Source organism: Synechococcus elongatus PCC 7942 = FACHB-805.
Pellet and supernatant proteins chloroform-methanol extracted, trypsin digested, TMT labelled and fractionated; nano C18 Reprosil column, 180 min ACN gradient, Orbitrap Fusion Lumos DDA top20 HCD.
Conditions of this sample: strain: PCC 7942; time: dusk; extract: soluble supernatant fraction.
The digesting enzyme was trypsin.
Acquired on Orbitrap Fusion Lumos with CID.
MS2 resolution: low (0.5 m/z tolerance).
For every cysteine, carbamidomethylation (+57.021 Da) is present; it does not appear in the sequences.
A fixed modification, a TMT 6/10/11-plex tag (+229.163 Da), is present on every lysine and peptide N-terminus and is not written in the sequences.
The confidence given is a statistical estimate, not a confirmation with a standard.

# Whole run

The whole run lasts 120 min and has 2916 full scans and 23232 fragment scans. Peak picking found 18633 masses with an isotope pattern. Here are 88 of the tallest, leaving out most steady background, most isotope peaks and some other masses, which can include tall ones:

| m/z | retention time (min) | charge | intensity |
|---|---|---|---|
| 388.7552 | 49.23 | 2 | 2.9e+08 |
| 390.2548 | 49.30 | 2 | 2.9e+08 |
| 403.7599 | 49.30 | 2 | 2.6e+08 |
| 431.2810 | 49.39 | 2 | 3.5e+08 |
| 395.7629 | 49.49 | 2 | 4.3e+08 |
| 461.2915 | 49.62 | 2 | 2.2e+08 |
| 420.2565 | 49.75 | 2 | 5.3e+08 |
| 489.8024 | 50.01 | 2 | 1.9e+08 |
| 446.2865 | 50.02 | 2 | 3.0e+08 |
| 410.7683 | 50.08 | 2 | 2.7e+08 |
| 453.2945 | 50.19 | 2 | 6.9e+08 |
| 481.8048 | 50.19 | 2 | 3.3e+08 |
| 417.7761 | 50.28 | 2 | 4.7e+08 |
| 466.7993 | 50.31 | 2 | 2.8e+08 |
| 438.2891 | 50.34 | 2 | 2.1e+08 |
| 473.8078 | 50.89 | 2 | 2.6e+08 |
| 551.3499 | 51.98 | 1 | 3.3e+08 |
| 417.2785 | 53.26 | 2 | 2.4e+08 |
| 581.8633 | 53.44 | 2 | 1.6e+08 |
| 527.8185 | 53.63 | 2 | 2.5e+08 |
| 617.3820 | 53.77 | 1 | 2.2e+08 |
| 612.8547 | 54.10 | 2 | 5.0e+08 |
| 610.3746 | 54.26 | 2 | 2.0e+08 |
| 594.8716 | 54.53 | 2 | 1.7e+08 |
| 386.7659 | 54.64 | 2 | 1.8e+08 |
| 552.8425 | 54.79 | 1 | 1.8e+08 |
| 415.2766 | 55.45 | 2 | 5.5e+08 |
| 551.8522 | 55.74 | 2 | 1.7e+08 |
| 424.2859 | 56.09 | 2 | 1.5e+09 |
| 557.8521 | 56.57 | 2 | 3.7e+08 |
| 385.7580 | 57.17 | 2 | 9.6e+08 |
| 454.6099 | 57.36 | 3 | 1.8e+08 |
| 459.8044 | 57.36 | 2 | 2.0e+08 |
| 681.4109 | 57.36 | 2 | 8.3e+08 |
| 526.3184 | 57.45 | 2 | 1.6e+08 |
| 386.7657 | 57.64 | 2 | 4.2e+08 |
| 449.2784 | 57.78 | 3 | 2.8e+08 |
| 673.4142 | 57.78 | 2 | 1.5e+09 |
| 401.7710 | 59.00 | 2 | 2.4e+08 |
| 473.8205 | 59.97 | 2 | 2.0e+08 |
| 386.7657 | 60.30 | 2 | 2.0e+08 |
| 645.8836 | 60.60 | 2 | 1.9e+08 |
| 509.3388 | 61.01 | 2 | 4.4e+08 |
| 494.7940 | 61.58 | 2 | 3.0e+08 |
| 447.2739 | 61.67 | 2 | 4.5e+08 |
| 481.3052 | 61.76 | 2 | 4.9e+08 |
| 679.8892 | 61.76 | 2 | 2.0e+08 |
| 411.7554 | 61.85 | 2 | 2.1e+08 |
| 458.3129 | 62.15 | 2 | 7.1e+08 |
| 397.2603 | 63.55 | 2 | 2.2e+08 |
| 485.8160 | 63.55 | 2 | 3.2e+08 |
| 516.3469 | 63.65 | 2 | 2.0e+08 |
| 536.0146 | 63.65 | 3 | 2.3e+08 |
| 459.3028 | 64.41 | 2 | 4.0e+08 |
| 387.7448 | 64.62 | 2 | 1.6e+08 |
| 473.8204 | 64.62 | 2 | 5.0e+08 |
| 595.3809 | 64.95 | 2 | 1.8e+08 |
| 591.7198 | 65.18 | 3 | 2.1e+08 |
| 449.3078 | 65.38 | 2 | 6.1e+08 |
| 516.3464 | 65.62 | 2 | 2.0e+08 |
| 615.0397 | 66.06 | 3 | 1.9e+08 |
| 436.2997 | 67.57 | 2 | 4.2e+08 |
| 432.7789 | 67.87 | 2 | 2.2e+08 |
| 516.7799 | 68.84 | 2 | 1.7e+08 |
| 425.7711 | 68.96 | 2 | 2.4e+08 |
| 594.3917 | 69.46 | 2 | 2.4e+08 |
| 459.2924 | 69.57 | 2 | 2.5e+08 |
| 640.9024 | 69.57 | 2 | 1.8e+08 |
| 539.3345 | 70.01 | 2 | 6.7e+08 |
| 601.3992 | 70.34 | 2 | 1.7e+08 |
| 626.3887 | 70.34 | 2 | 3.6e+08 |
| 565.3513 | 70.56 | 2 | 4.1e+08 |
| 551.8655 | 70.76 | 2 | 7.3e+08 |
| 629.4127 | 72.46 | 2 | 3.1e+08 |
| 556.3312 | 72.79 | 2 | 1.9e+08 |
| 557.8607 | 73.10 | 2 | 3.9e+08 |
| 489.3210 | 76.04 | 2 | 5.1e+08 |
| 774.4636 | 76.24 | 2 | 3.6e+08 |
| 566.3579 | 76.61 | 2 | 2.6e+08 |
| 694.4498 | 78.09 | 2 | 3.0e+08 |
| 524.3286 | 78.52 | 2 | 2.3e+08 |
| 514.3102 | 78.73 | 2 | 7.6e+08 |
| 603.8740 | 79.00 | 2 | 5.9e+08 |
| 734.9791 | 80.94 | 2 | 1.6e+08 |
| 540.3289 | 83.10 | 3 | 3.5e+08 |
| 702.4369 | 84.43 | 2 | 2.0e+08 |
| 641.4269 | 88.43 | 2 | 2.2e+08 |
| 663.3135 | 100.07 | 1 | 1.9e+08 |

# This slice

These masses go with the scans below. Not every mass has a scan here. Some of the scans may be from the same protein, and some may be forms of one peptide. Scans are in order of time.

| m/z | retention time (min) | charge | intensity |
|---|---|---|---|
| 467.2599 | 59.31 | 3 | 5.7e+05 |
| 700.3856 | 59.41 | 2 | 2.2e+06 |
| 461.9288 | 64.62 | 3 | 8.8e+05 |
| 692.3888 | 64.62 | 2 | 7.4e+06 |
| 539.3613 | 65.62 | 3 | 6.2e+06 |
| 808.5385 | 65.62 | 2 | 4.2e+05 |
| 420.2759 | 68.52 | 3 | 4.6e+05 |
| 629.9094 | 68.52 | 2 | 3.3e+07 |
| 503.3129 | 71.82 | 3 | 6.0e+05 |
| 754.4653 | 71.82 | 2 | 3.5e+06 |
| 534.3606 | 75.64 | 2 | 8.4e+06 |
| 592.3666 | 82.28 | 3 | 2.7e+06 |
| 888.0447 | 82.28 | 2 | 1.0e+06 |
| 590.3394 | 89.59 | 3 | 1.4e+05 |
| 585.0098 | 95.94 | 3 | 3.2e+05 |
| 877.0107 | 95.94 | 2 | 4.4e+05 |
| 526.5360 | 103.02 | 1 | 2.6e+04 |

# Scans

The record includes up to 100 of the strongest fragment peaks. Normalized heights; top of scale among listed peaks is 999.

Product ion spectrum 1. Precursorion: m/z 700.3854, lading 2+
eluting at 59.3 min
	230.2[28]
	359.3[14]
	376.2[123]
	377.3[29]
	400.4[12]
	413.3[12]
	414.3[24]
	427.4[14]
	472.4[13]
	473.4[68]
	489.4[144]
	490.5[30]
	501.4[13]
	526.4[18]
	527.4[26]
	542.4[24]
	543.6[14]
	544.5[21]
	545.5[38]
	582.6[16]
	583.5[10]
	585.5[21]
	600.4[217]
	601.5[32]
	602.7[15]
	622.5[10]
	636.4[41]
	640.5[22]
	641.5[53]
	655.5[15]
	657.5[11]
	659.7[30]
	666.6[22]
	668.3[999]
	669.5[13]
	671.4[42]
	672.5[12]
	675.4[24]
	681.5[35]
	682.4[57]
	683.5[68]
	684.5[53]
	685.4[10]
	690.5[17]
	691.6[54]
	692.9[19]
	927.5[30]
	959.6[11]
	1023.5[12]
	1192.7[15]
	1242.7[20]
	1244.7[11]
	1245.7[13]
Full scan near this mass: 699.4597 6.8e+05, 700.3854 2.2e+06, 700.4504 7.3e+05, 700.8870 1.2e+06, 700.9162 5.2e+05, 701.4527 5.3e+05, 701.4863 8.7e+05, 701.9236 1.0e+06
First choice: FSTNTM[+15.9949]PK (confidence 0.90)
Protein: glutamate synthase (ferredoxin) (Synpcc7942_0890, Q31PU9)
Marked peaks: 376.2 (y_1+), 473.4 (y_2+), 691.6 (p-H2O++), 927.5 (b_6+)

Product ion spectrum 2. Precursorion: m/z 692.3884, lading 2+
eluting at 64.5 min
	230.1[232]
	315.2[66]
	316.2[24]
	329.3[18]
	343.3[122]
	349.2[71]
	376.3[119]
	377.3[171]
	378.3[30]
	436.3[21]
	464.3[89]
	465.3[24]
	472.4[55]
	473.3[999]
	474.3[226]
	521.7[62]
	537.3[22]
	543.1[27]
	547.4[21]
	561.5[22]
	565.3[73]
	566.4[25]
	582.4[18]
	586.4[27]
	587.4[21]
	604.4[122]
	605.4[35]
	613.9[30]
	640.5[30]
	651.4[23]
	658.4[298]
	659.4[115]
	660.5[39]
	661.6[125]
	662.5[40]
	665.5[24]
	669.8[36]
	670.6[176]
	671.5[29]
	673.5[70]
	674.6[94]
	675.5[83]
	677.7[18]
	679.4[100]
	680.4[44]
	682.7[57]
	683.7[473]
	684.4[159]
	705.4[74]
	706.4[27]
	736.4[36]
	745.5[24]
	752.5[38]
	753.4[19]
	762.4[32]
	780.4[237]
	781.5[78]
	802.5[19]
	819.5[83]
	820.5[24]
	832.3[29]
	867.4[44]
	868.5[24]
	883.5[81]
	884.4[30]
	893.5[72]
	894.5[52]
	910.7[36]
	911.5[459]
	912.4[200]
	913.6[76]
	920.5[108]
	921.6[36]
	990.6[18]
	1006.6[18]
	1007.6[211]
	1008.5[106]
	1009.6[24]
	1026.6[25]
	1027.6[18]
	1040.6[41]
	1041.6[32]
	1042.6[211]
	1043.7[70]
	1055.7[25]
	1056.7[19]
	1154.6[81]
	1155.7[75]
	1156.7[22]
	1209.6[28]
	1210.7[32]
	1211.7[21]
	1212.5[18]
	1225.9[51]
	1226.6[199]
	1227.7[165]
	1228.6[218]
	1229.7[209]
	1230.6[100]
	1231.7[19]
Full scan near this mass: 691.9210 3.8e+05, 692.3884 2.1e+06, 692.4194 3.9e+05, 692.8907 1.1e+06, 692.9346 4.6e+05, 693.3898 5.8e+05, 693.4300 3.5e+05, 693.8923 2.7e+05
Compared with scan 1, this peptide measures about 15.99 Da lighter. Recurring here: scan 1's y_1+ and y_2+. Moved by the same mass: scan 1's b_6+ to 911.5.
First choice: FSTNTMPK (confidence 0.99)
Protein: glutamate synthase (ferredoxin) (Synpcc7942_0890, Q31PU9)
Marked peaks: 349.2 (a_1+), 376.3 (y_1+), 377.3 (b_1+), 378.3 (b_1+ isotope), 436.3 (a_2+), 464.3 (b_2+), 465.3 (b_2+ isotope), 473.3 (y_2+), 474.3 (y_2+ isotope), 537.3 (a_3+), 547.4 (b_3-H2O+), 565.3 (b_3+), 566.4 (b_3+ isotope), 586.4 (y_3-H2O+), 604.4 (y_3+), 605.4 (y_3+ isotope), 679.4 (b_4+), 680.4 (b_4+ isotope), 683.7 (p-H2O++), 705.4 (y_4+), 706.4 (y_4+ isotope), 752.5 (a_5+), 762.4 (b_5-H2O+), 780.4 (b_5+), 781.5 (b_5+ isotope), 819.5 (y_5+), 820.5 (y_5+ isotope), 883.5 (a_6+), 893.5 (b_6-H2O+), 911.5 (b_6+), 912.4 (b_6+ isotope), 920.5 (y_6+), 921.6 (y_6+ isotope), 1007.6 (y_7+), 1008.5 (b_7+), 1009.6 (b_7+ isotope)

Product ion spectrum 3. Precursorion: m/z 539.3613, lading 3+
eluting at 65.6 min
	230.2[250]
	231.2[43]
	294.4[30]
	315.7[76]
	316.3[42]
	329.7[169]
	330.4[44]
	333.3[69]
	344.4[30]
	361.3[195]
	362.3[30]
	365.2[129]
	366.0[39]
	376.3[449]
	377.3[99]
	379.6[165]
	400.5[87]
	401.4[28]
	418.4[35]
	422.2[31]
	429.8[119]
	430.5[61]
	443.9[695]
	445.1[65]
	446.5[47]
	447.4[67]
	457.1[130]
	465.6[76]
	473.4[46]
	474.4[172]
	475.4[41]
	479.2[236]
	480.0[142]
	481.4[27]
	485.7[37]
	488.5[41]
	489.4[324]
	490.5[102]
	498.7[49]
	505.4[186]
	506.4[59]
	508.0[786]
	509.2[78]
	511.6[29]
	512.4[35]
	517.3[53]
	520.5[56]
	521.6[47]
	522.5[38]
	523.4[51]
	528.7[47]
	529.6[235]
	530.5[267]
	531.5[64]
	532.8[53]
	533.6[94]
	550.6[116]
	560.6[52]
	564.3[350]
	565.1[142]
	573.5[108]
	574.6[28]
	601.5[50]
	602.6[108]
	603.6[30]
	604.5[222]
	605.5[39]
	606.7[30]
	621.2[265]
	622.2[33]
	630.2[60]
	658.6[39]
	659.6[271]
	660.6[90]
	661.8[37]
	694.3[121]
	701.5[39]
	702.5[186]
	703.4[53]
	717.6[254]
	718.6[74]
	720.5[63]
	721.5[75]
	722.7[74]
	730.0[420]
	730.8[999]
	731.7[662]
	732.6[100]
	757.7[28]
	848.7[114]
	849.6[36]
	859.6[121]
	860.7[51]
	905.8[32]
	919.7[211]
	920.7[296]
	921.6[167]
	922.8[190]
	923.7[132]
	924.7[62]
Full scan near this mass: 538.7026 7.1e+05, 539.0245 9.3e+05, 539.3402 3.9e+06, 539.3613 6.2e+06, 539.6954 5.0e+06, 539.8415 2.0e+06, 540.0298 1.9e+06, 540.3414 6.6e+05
First choice: KAVEAGLLK (confidence 0.99)
Protein: glutamate synthase (ferredoxin) (Synpcc7942_0890, Q31PU9)
Marked peaks: 376.3 (y_1+), 377.3 (y_1+ isotope), 379.6 (b_3++), 443.9 (b_4++), 489.4 (y_2+), 490.5 (y_2+ isotope), 508.0 (b_6++), 533.6 (p-H2O+++), 564.3 (b_7++), 602.6 (y_3+), 603.6 (y_3+ isotope), 621.2 (b_8++), 658.6 (b_2+), 659.6 (y_4+), 660.6 (y_4+ isotope), 730.8 (y_5+), 757.7 (b_3+), 859.6 (y_6+), 860.7 (y_6+ isotope)

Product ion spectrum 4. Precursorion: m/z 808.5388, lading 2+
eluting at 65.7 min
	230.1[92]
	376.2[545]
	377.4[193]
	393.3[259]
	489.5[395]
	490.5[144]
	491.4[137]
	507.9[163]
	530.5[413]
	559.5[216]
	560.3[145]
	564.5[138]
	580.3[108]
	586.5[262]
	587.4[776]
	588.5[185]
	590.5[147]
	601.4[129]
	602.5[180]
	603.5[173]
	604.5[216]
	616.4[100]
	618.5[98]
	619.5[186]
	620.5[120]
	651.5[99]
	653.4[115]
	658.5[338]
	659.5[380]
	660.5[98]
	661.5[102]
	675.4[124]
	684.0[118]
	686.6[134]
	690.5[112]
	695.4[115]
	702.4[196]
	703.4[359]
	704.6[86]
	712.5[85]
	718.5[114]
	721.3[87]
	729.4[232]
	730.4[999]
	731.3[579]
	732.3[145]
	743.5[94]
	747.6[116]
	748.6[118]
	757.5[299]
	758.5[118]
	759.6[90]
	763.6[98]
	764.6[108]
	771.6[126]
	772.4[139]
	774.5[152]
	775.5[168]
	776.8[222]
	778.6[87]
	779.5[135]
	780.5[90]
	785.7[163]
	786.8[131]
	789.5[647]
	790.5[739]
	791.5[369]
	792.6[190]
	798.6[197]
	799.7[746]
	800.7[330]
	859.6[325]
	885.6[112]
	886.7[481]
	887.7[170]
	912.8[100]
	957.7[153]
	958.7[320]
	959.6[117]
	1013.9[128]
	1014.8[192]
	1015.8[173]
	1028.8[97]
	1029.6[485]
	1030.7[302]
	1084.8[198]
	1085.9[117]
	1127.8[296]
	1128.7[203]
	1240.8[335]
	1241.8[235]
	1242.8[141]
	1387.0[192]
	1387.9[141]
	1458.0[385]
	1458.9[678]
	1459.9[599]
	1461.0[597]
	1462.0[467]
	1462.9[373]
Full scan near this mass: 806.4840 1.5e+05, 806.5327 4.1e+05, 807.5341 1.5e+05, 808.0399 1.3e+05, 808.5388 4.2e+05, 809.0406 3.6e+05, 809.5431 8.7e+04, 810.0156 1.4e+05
The same neutral mass as scan 3, at another charge and at about the same time. The peaks in common include scan 3's b_2+, b_3+, y_1+, y_2+, y_3+, y_4+, y_5+ and y_6+.
First choice: KAVEAGLLK (confidence 0.99)
Protein: glutamate synthase (ferredoxin) (Synpcc7942_0890, Q31PU9)
Marked peaks: 376.2 (y_1+), 377.4 (y_1+ isotope), 489.5 (y_2+), 490.5 (y_2+ isotope), 559.5 (a_1+), 587.4 (b_1+), 588.5 (b_1+ isotope), 602.5 (y_3+), 658.5 (b_2+), 659.5 (y_4+), 660.5 (y_4+ isotope), 730.4 (y_5+), 731.3 (y_5+ isotope), 757.5 (b_3+), 758.5 (b_3+ isotope), 799.7 (p-H2O++), 859.6 (y_6+), 886.7 (b_4+), 887.7 (b_4+ isotope), 957.7 (b_5+), 958.7 (y_7+), 959.6 (y_7+ isotope), 1014.8 (b_6+), 1029.6 (y_8+), 1030.7 (y_8+ isotope), 1127.8 (b_7+), 1128.7 (b_7+ isotope), 1240.8 (b_8+), 1241.8 (b_8+ isotope)

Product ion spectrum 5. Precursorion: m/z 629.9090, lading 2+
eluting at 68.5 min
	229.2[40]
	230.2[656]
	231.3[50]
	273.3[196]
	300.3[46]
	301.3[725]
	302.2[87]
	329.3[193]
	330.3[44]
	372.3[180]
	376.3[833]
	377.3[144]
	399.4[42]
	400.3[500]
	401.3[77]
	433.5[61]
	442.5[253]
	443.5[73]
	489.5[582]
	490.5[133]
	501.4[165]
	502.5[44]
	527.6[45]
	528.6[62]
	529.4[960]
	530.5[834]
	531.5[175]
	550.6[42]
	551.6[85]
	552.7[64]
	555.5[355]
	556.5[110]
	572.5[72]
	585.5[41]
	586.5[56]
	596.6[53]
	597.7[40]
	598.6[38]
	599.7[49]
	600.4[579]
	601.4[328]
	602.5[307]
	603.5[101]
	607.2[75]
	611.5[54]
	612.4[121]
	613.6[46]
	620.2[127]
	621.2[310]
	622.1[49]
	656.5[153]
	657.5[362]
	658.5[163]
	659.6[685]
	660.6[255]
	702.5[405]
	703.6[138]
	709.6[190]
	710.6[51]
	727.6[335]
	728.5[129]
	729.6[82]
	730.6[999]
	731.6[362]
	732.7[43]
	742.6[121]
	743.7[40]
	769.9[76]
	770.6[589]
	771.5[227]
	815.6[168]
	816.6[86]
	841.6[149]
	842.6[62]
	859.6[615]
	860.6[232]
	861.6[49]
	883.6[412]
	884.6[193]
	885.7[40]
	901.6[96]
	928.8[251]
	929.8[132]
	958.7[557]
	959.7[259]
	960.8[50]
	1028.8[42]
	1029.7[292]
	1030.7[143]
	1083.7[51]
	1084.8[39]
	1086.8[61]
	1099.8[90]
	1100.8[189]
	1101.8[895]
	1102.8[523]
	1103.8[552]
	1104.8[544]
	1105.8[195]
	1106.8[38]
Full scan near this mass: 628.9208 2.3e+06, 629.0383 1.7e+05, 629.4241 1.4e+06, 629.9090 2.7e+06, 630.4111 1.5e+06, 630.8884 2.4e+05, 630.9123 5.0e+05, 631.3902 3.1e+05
Against scan 3, the neutral mass is about 357.26 Da lighter. The peaks in common include that scan's y_1+, y_2+, y_4+, y_5+ and y_6+. Moved by the same mass: scan 3's b_2+ to 301.3 (b_1+ here), b_3+ to 400.3 (b_2+ here).
First choice: AVEAGLLK (confidence 0.99)
Protein: glutamate synthase (ferredoxin) (Synpcc7942_0890, Q31PU9)
Marked peaks: 273.3 (a_1+), 301.3 (b_1+), 372.3 (a_2+), 376.3 (y_1+), 377.3 (y_1+ isotope), 400.3 (b_2+), 401.3 (b_2+ isotope), 489.5 (y_2+), 490.5 (y_2+ isotope), 501.4 (a_3+), 529.4 (b_3+), 585.5 (y_3-NH3+), 600.4 (b_4+), 621.2 (p-H2O++), 657.5 (b_5+), 658.5 (b_5+ isotope), 659.6 (y_4+), 660.6 (y_4+ isotope), 730.6 (y_5+), 731.6 (y_5+ isotope), 770.6 (b_6+), 771.5 (b_6+ isotope), 841.6 (y_6-H2O+), 859.6 (y_6+), 860.6 (y_6+ isotope), 883.6 (b_7+), 884.6 (b_7+ isotope), 958.7 (y_7+), 959.7 (y_7+ isotope)

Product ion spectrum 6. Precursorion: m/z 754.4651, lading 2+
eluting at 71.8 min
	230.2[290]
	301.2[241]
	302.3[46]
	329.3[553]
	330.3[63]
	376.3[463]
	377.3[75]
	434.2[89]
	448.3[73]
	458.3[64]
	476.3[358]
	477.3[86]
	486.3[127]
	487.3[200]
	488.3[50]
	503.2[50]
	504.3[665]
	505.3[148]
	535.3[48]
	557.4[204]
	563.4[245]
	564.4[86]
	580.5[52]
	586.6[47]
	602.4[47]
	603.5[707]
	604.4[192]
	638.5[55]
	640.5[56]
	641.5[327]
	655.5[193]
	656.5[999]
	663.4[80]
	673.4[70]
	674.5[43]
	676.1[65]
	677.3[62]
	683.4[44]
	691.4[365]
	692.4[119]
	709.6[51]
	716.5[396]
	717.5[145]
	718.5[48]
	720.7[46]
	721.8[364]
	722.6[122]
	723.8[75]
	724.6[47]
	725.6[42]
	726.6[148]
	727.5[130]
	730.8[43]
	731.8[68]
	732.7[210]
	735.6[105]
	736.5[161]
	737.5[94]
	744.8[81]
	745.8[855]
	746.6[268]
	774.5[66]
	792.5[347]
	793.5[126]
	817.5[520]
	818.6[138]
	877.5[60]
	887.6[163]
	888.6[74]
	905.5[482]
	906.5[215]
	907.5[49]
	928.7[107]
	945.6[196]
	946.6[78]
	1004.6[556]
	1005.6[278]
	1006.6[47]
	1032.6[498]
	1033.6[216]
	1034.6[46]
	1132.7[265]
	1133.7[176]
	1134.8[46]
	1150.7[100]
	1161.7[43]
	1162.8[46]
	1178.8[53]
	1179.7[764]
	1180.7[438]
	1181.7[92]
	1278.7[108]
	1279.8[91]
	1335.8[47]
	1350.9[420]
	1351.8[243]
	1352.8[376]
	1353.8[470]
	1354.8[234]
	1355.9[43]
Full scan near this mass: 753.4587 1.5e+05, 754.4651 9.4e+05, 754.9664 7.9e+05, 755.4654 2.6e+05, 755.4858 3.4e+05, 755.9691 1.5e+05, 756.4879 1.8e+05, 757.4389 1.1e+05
First choice: VFSQTLVQK (confidence 0.99)
Protein: Twitching motility protein (Synpcc7942_2070, Q31LG9)
Marked peaks: 301.2 (a_1+), 329.3 (b_1+), 376.3 (y_1+), 377.3 (y_1+ isotope), 448.3 (a_2+), 458.3 (b_2-H2O+), 476.3 (b_2+), 477.3 (b_2+ isotope), 486.3 (y_2-H2O+), 487.3 (y_2-NH3+), 488.3 (y_2-NH3+ isotope), 504.3 (y_2+), 505.3 (y_2+ isotope), 535.3 (a_3+), 563.4 (b_3+), 564.4 (b_3+ isotope), 603.5 (y_3+), 604.4 (y_3+ isotope), 663.4 (a_4+), 673.4 (b_4-H2O+), 691.4 (b_4+), 692.4 (b_4+ isotope), 716.5 (y_4+), 717.5 (y_4+ isotope), 745.8 (p-H2O++), 774.5 (b_5-H2O+), 792.5 (b_5+), 793.5 (b_5+ isotope), 817.5 (y_5+), 818.6 (y_5+ isotope), 877.5 (a_6+), 887.6 (b_6-H2O+), 905.5 (b_6+), 906.5 (b_6+ isotope), 928.7 (y_6-NH3+), 945.6 (y_6+), 946.6 (y_6+ isotope), 1004.6 (b_7+), 1005.6 (b_7+ isotope), 1032.6 (y_7+), 1033.6 (y_7+ isotope), 1132.7 (b_8+), 1133.7 (b_8+ isotope), 1161.7 (y_8-H2O+), 1179.7 (y_8+), 1180.7 (y_8+ isotope)

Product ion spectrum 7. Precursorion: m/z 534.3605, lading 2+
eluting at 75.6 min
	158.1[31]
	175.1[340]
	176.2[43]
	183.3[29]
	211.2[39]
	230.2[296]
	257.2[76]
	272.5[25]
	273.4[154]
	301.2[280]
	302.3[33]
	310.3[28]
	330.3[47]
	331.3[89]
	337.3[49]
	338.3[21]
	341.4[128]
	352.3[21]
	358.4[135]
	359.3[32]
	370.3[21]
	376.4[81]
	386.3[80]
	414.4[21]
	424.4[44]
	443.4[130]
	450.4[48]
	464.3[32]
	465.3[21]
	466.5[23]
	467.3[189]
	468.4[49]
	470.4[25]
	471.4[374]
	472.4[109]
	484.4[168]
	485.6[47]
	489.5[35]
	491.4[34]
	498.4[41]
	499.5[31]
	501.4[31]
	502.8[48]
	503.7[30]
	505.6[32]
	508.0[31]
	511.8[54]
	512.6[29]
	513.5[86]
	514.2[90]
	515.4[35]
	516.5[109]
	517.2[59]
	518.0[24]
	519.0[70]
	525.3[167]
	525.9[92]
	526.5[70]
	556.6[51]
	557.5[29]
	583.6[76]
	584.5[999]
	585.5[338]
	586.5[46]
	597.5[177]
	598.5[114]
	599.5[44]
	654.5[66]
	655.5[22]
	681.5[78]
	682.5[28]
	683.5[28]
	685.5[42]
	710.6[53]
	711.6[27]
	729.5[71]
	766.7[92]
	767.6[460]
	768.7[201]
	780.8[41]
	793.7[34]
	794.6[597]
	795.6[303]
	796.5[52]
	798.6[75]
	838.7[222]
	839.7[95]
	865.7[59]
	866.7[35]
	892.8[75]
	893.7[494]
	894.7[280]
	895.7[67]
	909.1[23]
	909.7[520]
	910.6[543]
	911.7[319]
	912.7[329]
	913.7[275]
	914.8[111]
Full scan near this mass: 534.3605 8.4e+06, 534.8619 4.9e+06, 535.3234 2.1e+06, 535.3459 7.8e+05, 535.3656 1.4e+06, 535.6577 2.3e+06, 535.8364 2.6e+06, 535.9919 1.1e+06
First choice: AGILPLVR (confidence 0.99)
Protein: Multicomponent Na+:H+ antiporter subunit D (Synpcc7942_1473, Q31N66)
Marked peaks: 175.1 (y_1+), 257.2 (y_2-NH3+), 273.4 (a_1+), 301.2 (b_1+), 330.3 (a_2+), 358.4 (b_2+), 359.3 (b_2+ isotope), 370.3 (y_3-NH3+), 443.4 (a_3+), 467.3 (y_4-NH3+), 468.4 (y_4-NH3+ isotope), 471.4 (b_3+), 472.4 (b_3+ isotope), 484.4 (y_4+), 485.6 (y_4+ isotope), 525.3 (p-H2O++), 584.5 (b_4+), 585.5 (b_4+ isotope), 597.5 (y_5+), 681.5 (b_5+), 682.5 (b_5+ isotope), 710.6 (y_6+), 711.6 (y_6+ isotope), 767.6 (y_7+), 768.7 (y_7+ isotope), 794.6 (b_6+), 795.6 (b_6+ isotope), 893.7 (b_7+), 894.7 (b_7+ isotope)

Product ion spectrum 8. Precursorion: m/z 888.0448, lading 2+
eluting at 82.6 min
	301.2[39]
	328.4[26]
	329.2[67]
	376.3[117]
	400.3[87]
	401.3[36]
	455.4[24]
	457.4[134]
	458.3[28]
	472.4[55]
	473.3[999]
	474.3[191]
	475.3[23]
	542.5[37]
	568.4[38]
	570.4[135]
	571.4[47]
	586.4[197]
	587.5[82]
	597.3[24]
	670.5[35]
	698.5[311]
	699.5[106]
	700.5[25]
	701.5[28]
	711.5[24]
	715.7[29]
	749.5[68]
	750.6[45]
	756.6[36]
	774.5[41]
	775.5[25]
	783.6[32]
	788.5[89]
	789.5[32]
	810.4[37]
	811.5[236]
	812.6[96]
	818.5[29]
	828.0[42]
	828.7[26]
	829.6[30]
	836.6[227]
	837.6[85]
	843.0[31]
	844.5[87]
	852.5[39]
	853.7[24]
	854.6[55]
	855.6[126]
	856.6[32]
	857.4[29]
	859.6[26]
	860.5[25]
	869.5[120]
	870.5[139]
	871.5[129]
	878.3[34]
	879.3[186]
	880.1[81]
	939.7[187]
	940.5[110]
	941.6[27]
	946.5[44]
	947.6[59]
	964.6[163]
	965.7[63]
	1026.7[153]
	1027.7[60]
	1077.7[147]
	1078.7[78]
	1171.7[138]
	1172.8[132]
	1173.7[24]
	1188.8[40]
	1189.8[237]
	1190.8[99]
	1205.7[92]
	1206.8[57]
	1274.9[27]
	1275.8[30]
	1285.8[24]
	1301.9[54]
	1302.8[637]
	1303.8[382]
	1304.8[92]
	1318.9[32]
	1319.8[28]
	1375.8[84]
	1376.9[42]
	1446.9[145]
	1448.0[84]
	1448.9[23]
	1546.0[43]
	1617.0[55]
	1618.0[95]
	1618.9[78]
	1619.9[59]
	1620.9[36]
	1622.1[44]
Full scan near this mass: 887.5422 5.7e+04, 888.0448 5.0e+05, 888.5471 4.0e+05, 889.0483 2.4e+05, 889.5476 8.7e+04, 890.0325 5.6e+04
First choice: VAGLQLQSYLPK (confidence 0.99)
Protein: Type IV pilus assembly protein PilO (Synpcc7942_2451, Q31KD8)
Marked peaks: 301.2 (a_1+), 329.2 (b_1+), 376.3 (y_1+), 400.3 (b_2+), 455.4 (y_2-H2O+), 457.4 (b_3+), 458.3 (b_3+ isotope), 473.3 (y_2+), 474.3 (y_2+ isotope), 542.5 (a_4+), 568.4 (y_3-H2O+), 570.4 (b_4+), 571.4 (b_4+ isotope), 586.4 (y_3+), 587.5 (y_3+ isotope), 670.5 (a_5+), 698.5 (b_5+), 699.5 (b_5+ isotope), 749.5 (y_4+), 783.6 (a_6+), 811.5 (b_6+), 812.6 (b_6+ isotope), 818.5 (y_5-H2O+), 836.6 (y_5+), 837.6 (y_5+ isotope), 879.3 (p-H2O++), 939.7 (b_7+), 940.5 (b_7+ isotope), 946.5 (y_6-H2O+), 947.6 (y_6-NH3+), 964.6 (y_6+), 965.7 (y_6+ isotope), 1026.7 (b_8+), 1027.7 (b_8+ isotope), 1077.7 (y_7+), 1078.7 (y_7+ isotope), 1171.7 (b_9-H2O+), 1188.8 (y_8-NH3+), 1189.8 (b_9+), 1190.8 (b_9+ isotope), 1205.7 (y_8+), 1206.8 (y_8+ isotope), 1285.8 (b_10-NH3+), 1302.8 (b_10+), 1303.8 (b_10+ isotope), 1318.9 (y_9+), 1319.8 (y_9+ isotope), 1375.8 (y_10+), 1376.9 (y_10+ isotope), 1446.9 (y_11+), 1448.0 (y_11+ isotope)

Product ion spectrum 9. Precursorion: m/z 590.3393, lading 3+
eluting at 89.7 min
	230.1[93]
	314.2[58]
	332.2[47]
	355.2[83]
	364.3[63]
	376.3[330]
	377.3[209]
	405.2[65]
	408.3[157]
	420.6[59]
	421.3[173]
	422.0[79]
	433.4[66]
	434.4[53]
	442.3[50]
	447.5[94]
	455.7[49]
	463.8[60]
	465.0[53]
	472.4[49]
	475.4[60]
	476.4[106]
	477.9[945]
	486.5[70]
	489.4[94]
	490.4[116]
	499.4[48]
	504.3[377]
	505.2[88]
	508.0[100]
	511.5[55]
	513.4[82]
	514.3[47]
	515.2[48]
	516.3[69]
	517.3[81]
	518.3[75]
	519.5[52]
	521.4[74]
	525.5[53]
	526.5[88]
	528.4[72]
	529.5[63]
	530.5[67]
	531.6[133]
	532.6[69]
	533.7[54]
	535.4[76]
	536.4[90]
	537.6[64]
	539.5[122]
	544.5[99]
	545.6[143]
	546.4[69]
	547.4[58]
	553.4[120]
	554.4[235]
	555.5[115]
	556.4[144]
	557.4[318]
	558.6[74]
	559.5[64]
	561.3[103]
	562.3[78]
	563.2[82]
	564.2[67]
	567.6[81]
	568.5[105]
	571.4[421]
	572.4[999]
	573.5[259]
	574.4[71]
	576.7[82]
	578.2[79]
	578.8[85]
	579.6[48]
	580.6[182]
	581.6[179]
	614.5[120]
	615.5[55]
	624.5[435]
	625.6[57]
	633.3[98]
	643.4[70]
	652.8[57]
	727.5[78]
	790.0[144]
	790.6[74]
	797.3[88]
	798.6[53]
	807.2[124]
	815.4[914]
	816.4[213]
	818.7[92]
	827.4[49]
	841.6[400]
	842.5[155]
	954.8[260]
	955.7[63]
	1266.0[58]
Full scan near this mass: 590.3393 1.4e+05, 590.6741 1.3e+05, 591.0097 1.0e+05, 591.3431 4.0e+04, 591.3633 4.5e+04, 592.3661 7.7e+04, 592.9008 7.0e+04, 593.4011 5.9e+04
First choice: AVLTLNLPTLPSM[+15.9949]GP (confidence 0.90)
Protein: Uncharacterized protein (Synpcc7942_2262, Q31KX7)
Marked peaks: 477.9 (b_7++), 504.3 (y_5+), 505.2 (y_5+ isotope), 513.4 (b_3+), 526.5 (b_8++), 614.5 (b_4+), 615.5 (b_4+ isotope), 624.5 (b_10-H2O++), 727.5 (b_5+), 790.0 (b_13-H2O++), 815.4 (y_8+), 816.4 (y_8+ isotope), 818.7 (b_14-H2O++), 841.6 (b_6+), 842.5 (b_6+ isotope), 954.8 (b_7+), 955.7 (b_7+ isotope), 1266.0 (b_10+)

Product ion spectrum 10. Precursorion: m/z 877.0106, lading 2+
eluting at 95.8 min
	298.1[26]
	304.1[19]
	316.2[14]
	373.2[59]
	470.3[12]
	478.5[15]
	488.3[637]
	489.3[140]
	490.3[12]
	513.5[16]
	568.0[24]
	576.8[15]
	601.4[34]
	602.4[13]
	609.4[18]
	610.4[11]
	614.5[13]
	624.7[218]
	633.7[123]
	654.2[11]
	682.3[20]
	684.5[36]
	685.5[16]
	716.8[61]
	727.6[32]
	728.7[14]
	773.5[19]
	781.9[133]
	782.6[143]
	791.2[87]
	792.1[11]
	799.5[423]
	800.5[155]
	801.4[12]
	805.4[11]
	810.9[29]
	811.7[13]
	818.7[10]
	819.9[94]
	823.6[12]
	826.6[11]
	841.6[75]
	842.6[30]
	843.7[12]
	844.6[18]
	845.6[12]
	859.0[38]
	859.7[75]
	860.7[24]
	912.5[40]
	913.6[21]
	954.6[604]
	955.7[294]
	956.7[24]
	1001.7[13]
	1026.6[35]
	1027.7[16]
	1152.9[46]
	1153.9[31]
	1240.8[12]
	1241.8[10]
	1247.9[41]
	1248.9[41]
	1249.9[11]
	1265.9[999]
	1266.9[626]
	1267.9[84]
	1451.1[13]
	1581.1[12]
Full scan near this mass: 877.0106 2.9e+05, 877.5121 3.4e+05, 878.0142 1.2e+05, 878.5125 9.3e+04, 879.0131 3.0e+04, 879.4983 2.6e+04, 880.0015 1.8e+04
Relative to scan 9, this peptide measures about 15.99 Da lighter. The peaks in common include that scan's b_5+, b_6+, b_7+ and b_10+. Moved by the same mass: that scan's y_5+ to 488.3, y_8+ to 799.5.
First choice: AVLTLNLPTLPSMGP (confidence 0.99)
Protein: Uncharacterized protein (Synpcc7942_2262, Q31KX7)
Marked peaks: 373.2 (y_4-H2O+), 488.3 (y_5+), 489.3 (y_5+ isotope), 601.4 (y_6+), 602.4 (y_6+ isotope), 684.5 (y_7-H2O+), 685.5 (y_7-H2O+ isotope), 727.6 (b_5+), 728.7 (b_5+ isotope), 799.5 (y_8+), 800.5 (y_8+ isotope), 841.6 (b_6+), 842.6 (b_6+ isotope), 912.5 (y_9+), 913.6 (y_9+ isotope), 954.6 (b_7+), 955.7 (b_7+ isotope), 1026.6 (y_10+), 1027.7 (y_10+ isotope), 1152.9 (b_9+), 1153.9 (b_9+ isotope), 1247.9 (b_10-H2O+), 1248.9 (b_10-NH3+), 1249.9 (b_10-NH3+ isotope), 1265.9 (b_10+), 1266.9 (b_10+ isotope)

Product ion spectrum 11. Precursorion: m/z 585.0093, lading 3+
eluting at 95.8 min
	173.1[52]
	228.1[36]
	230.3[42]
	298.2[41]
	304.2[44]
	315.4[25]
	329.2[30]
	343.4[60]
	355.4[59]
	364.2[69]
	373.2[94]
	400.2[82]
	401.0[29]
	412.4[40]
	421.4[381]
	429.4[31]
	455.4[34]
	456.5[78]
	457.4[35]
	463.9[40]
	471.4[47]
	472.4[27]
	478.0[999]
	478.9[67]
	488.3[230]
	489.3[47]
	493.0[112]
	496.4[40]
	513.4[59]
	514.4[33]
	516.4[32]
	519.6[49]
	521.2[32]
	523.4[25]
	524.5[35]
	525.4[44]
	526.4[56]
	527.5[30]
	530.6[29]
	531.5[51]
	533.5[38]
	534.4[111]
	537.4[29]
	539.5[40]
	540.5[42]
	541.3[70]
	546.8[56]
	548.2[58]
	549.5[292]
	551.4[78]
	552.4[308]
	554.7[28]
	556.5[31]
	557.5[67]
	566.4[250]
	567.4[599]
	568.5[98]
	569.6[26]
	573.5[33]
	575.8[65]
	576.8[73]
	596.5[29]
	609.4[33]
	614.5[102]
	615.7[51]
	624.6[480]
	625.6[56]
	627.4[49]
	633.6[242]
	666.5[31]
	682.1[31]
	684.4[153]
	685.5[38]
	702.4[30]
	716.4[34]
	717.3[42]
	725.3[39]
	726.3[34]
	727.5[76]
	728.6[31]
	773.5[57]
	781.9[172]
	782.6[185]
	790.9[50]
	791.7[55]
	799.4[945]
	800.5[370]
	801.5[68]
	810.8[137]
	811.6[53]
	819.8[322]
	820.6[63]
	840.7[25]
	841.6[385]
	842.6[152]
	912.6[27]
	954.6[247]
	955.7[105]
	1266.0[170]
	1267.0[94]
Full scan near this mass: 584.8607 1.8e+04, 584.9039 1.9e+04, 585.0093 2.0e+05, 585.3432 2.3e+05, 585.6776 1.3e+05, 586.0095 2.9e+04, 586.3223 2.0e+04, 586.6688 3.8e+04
The same neutral mass as scan 10, in a different charge state and at about the same time. The peaks in common include scan 10's b_5+, b_6+, b_7+, b_10+, y_5+, y_8+ and y_9+.
First choice: AVLTLNLPTLPSMGP (confidence 0.99)
Protein: Uncharacterized protein (Synpcc7942_2262, Q31KX7)
Marked peaks: 173.1 (y_2+), 304.2 (y_3+), 373.2 (y_4-H2O+), 421.4 (b_6++), 478.0 (b_7++), 488.3 (y_5+), 489.3 (y_5+ isotope), 513.4 (b_3+), 526.4 (b_8++), 614.5 (b_4+), 624.6 (b_10-H2O++), 633.6 (b_10++), 684.4 (y_7-H2O+), 685.5 (y_7-H2O+ isotope), 702.4 (y_7+), 727.5 (b_5+), 728.6 (b_5+ isotope), 799.4 (y_8+), 800.5 (y_8+ isotope), 810.8 (b_14-H2O++), 819.8 (b_14++), 841.6 (b_6+), 842.6 (b_6+ isotope), 912.6 (y_9+), 954.6 (b_7+), 955.7 (b_7+ isotope), 1266.0 (b_10+), 1267.0 (b_10+ isotope)

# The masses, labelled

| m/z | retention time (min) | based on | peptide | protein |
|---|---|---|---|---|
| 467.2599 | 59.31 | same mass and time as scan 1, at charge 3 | FSTNTM[+15.9949]PK | glutamate synthase (ferredoxin) (Q31PU9) |
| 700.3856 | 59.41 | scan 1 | FSTNTM[+15.9949]PK | glutamate synthase (ferredoxin) (Q31PU9) |
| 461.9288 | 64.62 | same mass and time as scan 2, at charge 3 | FSTNTMPK | glutamate synthase (ferredoxin) (Q31PU9) |
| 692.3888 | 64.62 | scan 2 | FSTNTMPK | glutamate synthase (ferredoxin) (Q31PU9) |
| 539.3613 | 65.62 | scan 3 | KAVEAGLLK | glutamate synthase (ferredoxin) (Q31PU9) |
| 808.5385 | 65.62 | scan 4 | KAVEAGLLK | glutamate synthase (ferredoxin) (Q31PU9) |
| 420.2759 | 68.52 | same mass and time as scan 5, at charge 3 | AVEAGLLK | glutamate synthase (ferredoxin) (Q31PU9) |
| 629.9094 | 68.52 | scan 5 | AVEAGLLK | glutamate synthase (ferredoxin) (Q31PU9) |
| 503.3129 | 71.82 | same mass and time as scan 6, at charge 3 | VFSQTLVQK | Twitching motility protein (Q31LG9) |
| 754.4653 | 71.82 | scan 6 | VFSQTLVQK | Twitching motility protein (Q31LG9) |
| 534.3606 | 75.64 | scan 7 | AGILPLVR | Multicomponent Na+:H+ antiporter subunit D (Q31N66) |
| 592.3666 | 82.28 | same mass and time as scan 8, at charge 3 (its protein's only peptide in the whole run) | VAGLQLQSYLPK | Type IV pilus assembly protein PilO (Q31KD8) (rests on one peptide) |
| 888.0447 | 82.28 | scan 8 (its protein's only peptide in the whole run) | VAGLQLQSYLPK | Type IV pilus assembly protein PilO (Q31KD8) (rests on one peptide) |
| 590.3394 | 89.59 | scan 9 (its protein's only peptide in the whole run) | AVLTLNLPTLPSM[+15.9949]GP | Uncharacterized protein (Q31KX7) (rests on one peptide) |
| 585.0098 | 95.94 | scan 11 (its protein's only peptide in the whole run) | AVLTLNLPTLPSMGP | Uncharacterized protein (Q31KX7) (rests on one peptide) |
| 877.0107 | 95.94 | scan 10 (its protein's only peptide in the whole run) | AVLTLNLPTLPSMGP | Uncharacterized protein (Q31KX7) (rests on one peptide) |
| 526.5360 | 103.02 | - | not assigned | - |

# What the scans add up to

- Scans 1, 2, 3, 4 and 5: 3 peptides of glutamate synthase (ferredoxin) (Synpcc7942_0890, Q31PU9). These scans cover residues 237-244 and 732-740 of its 1536 residues.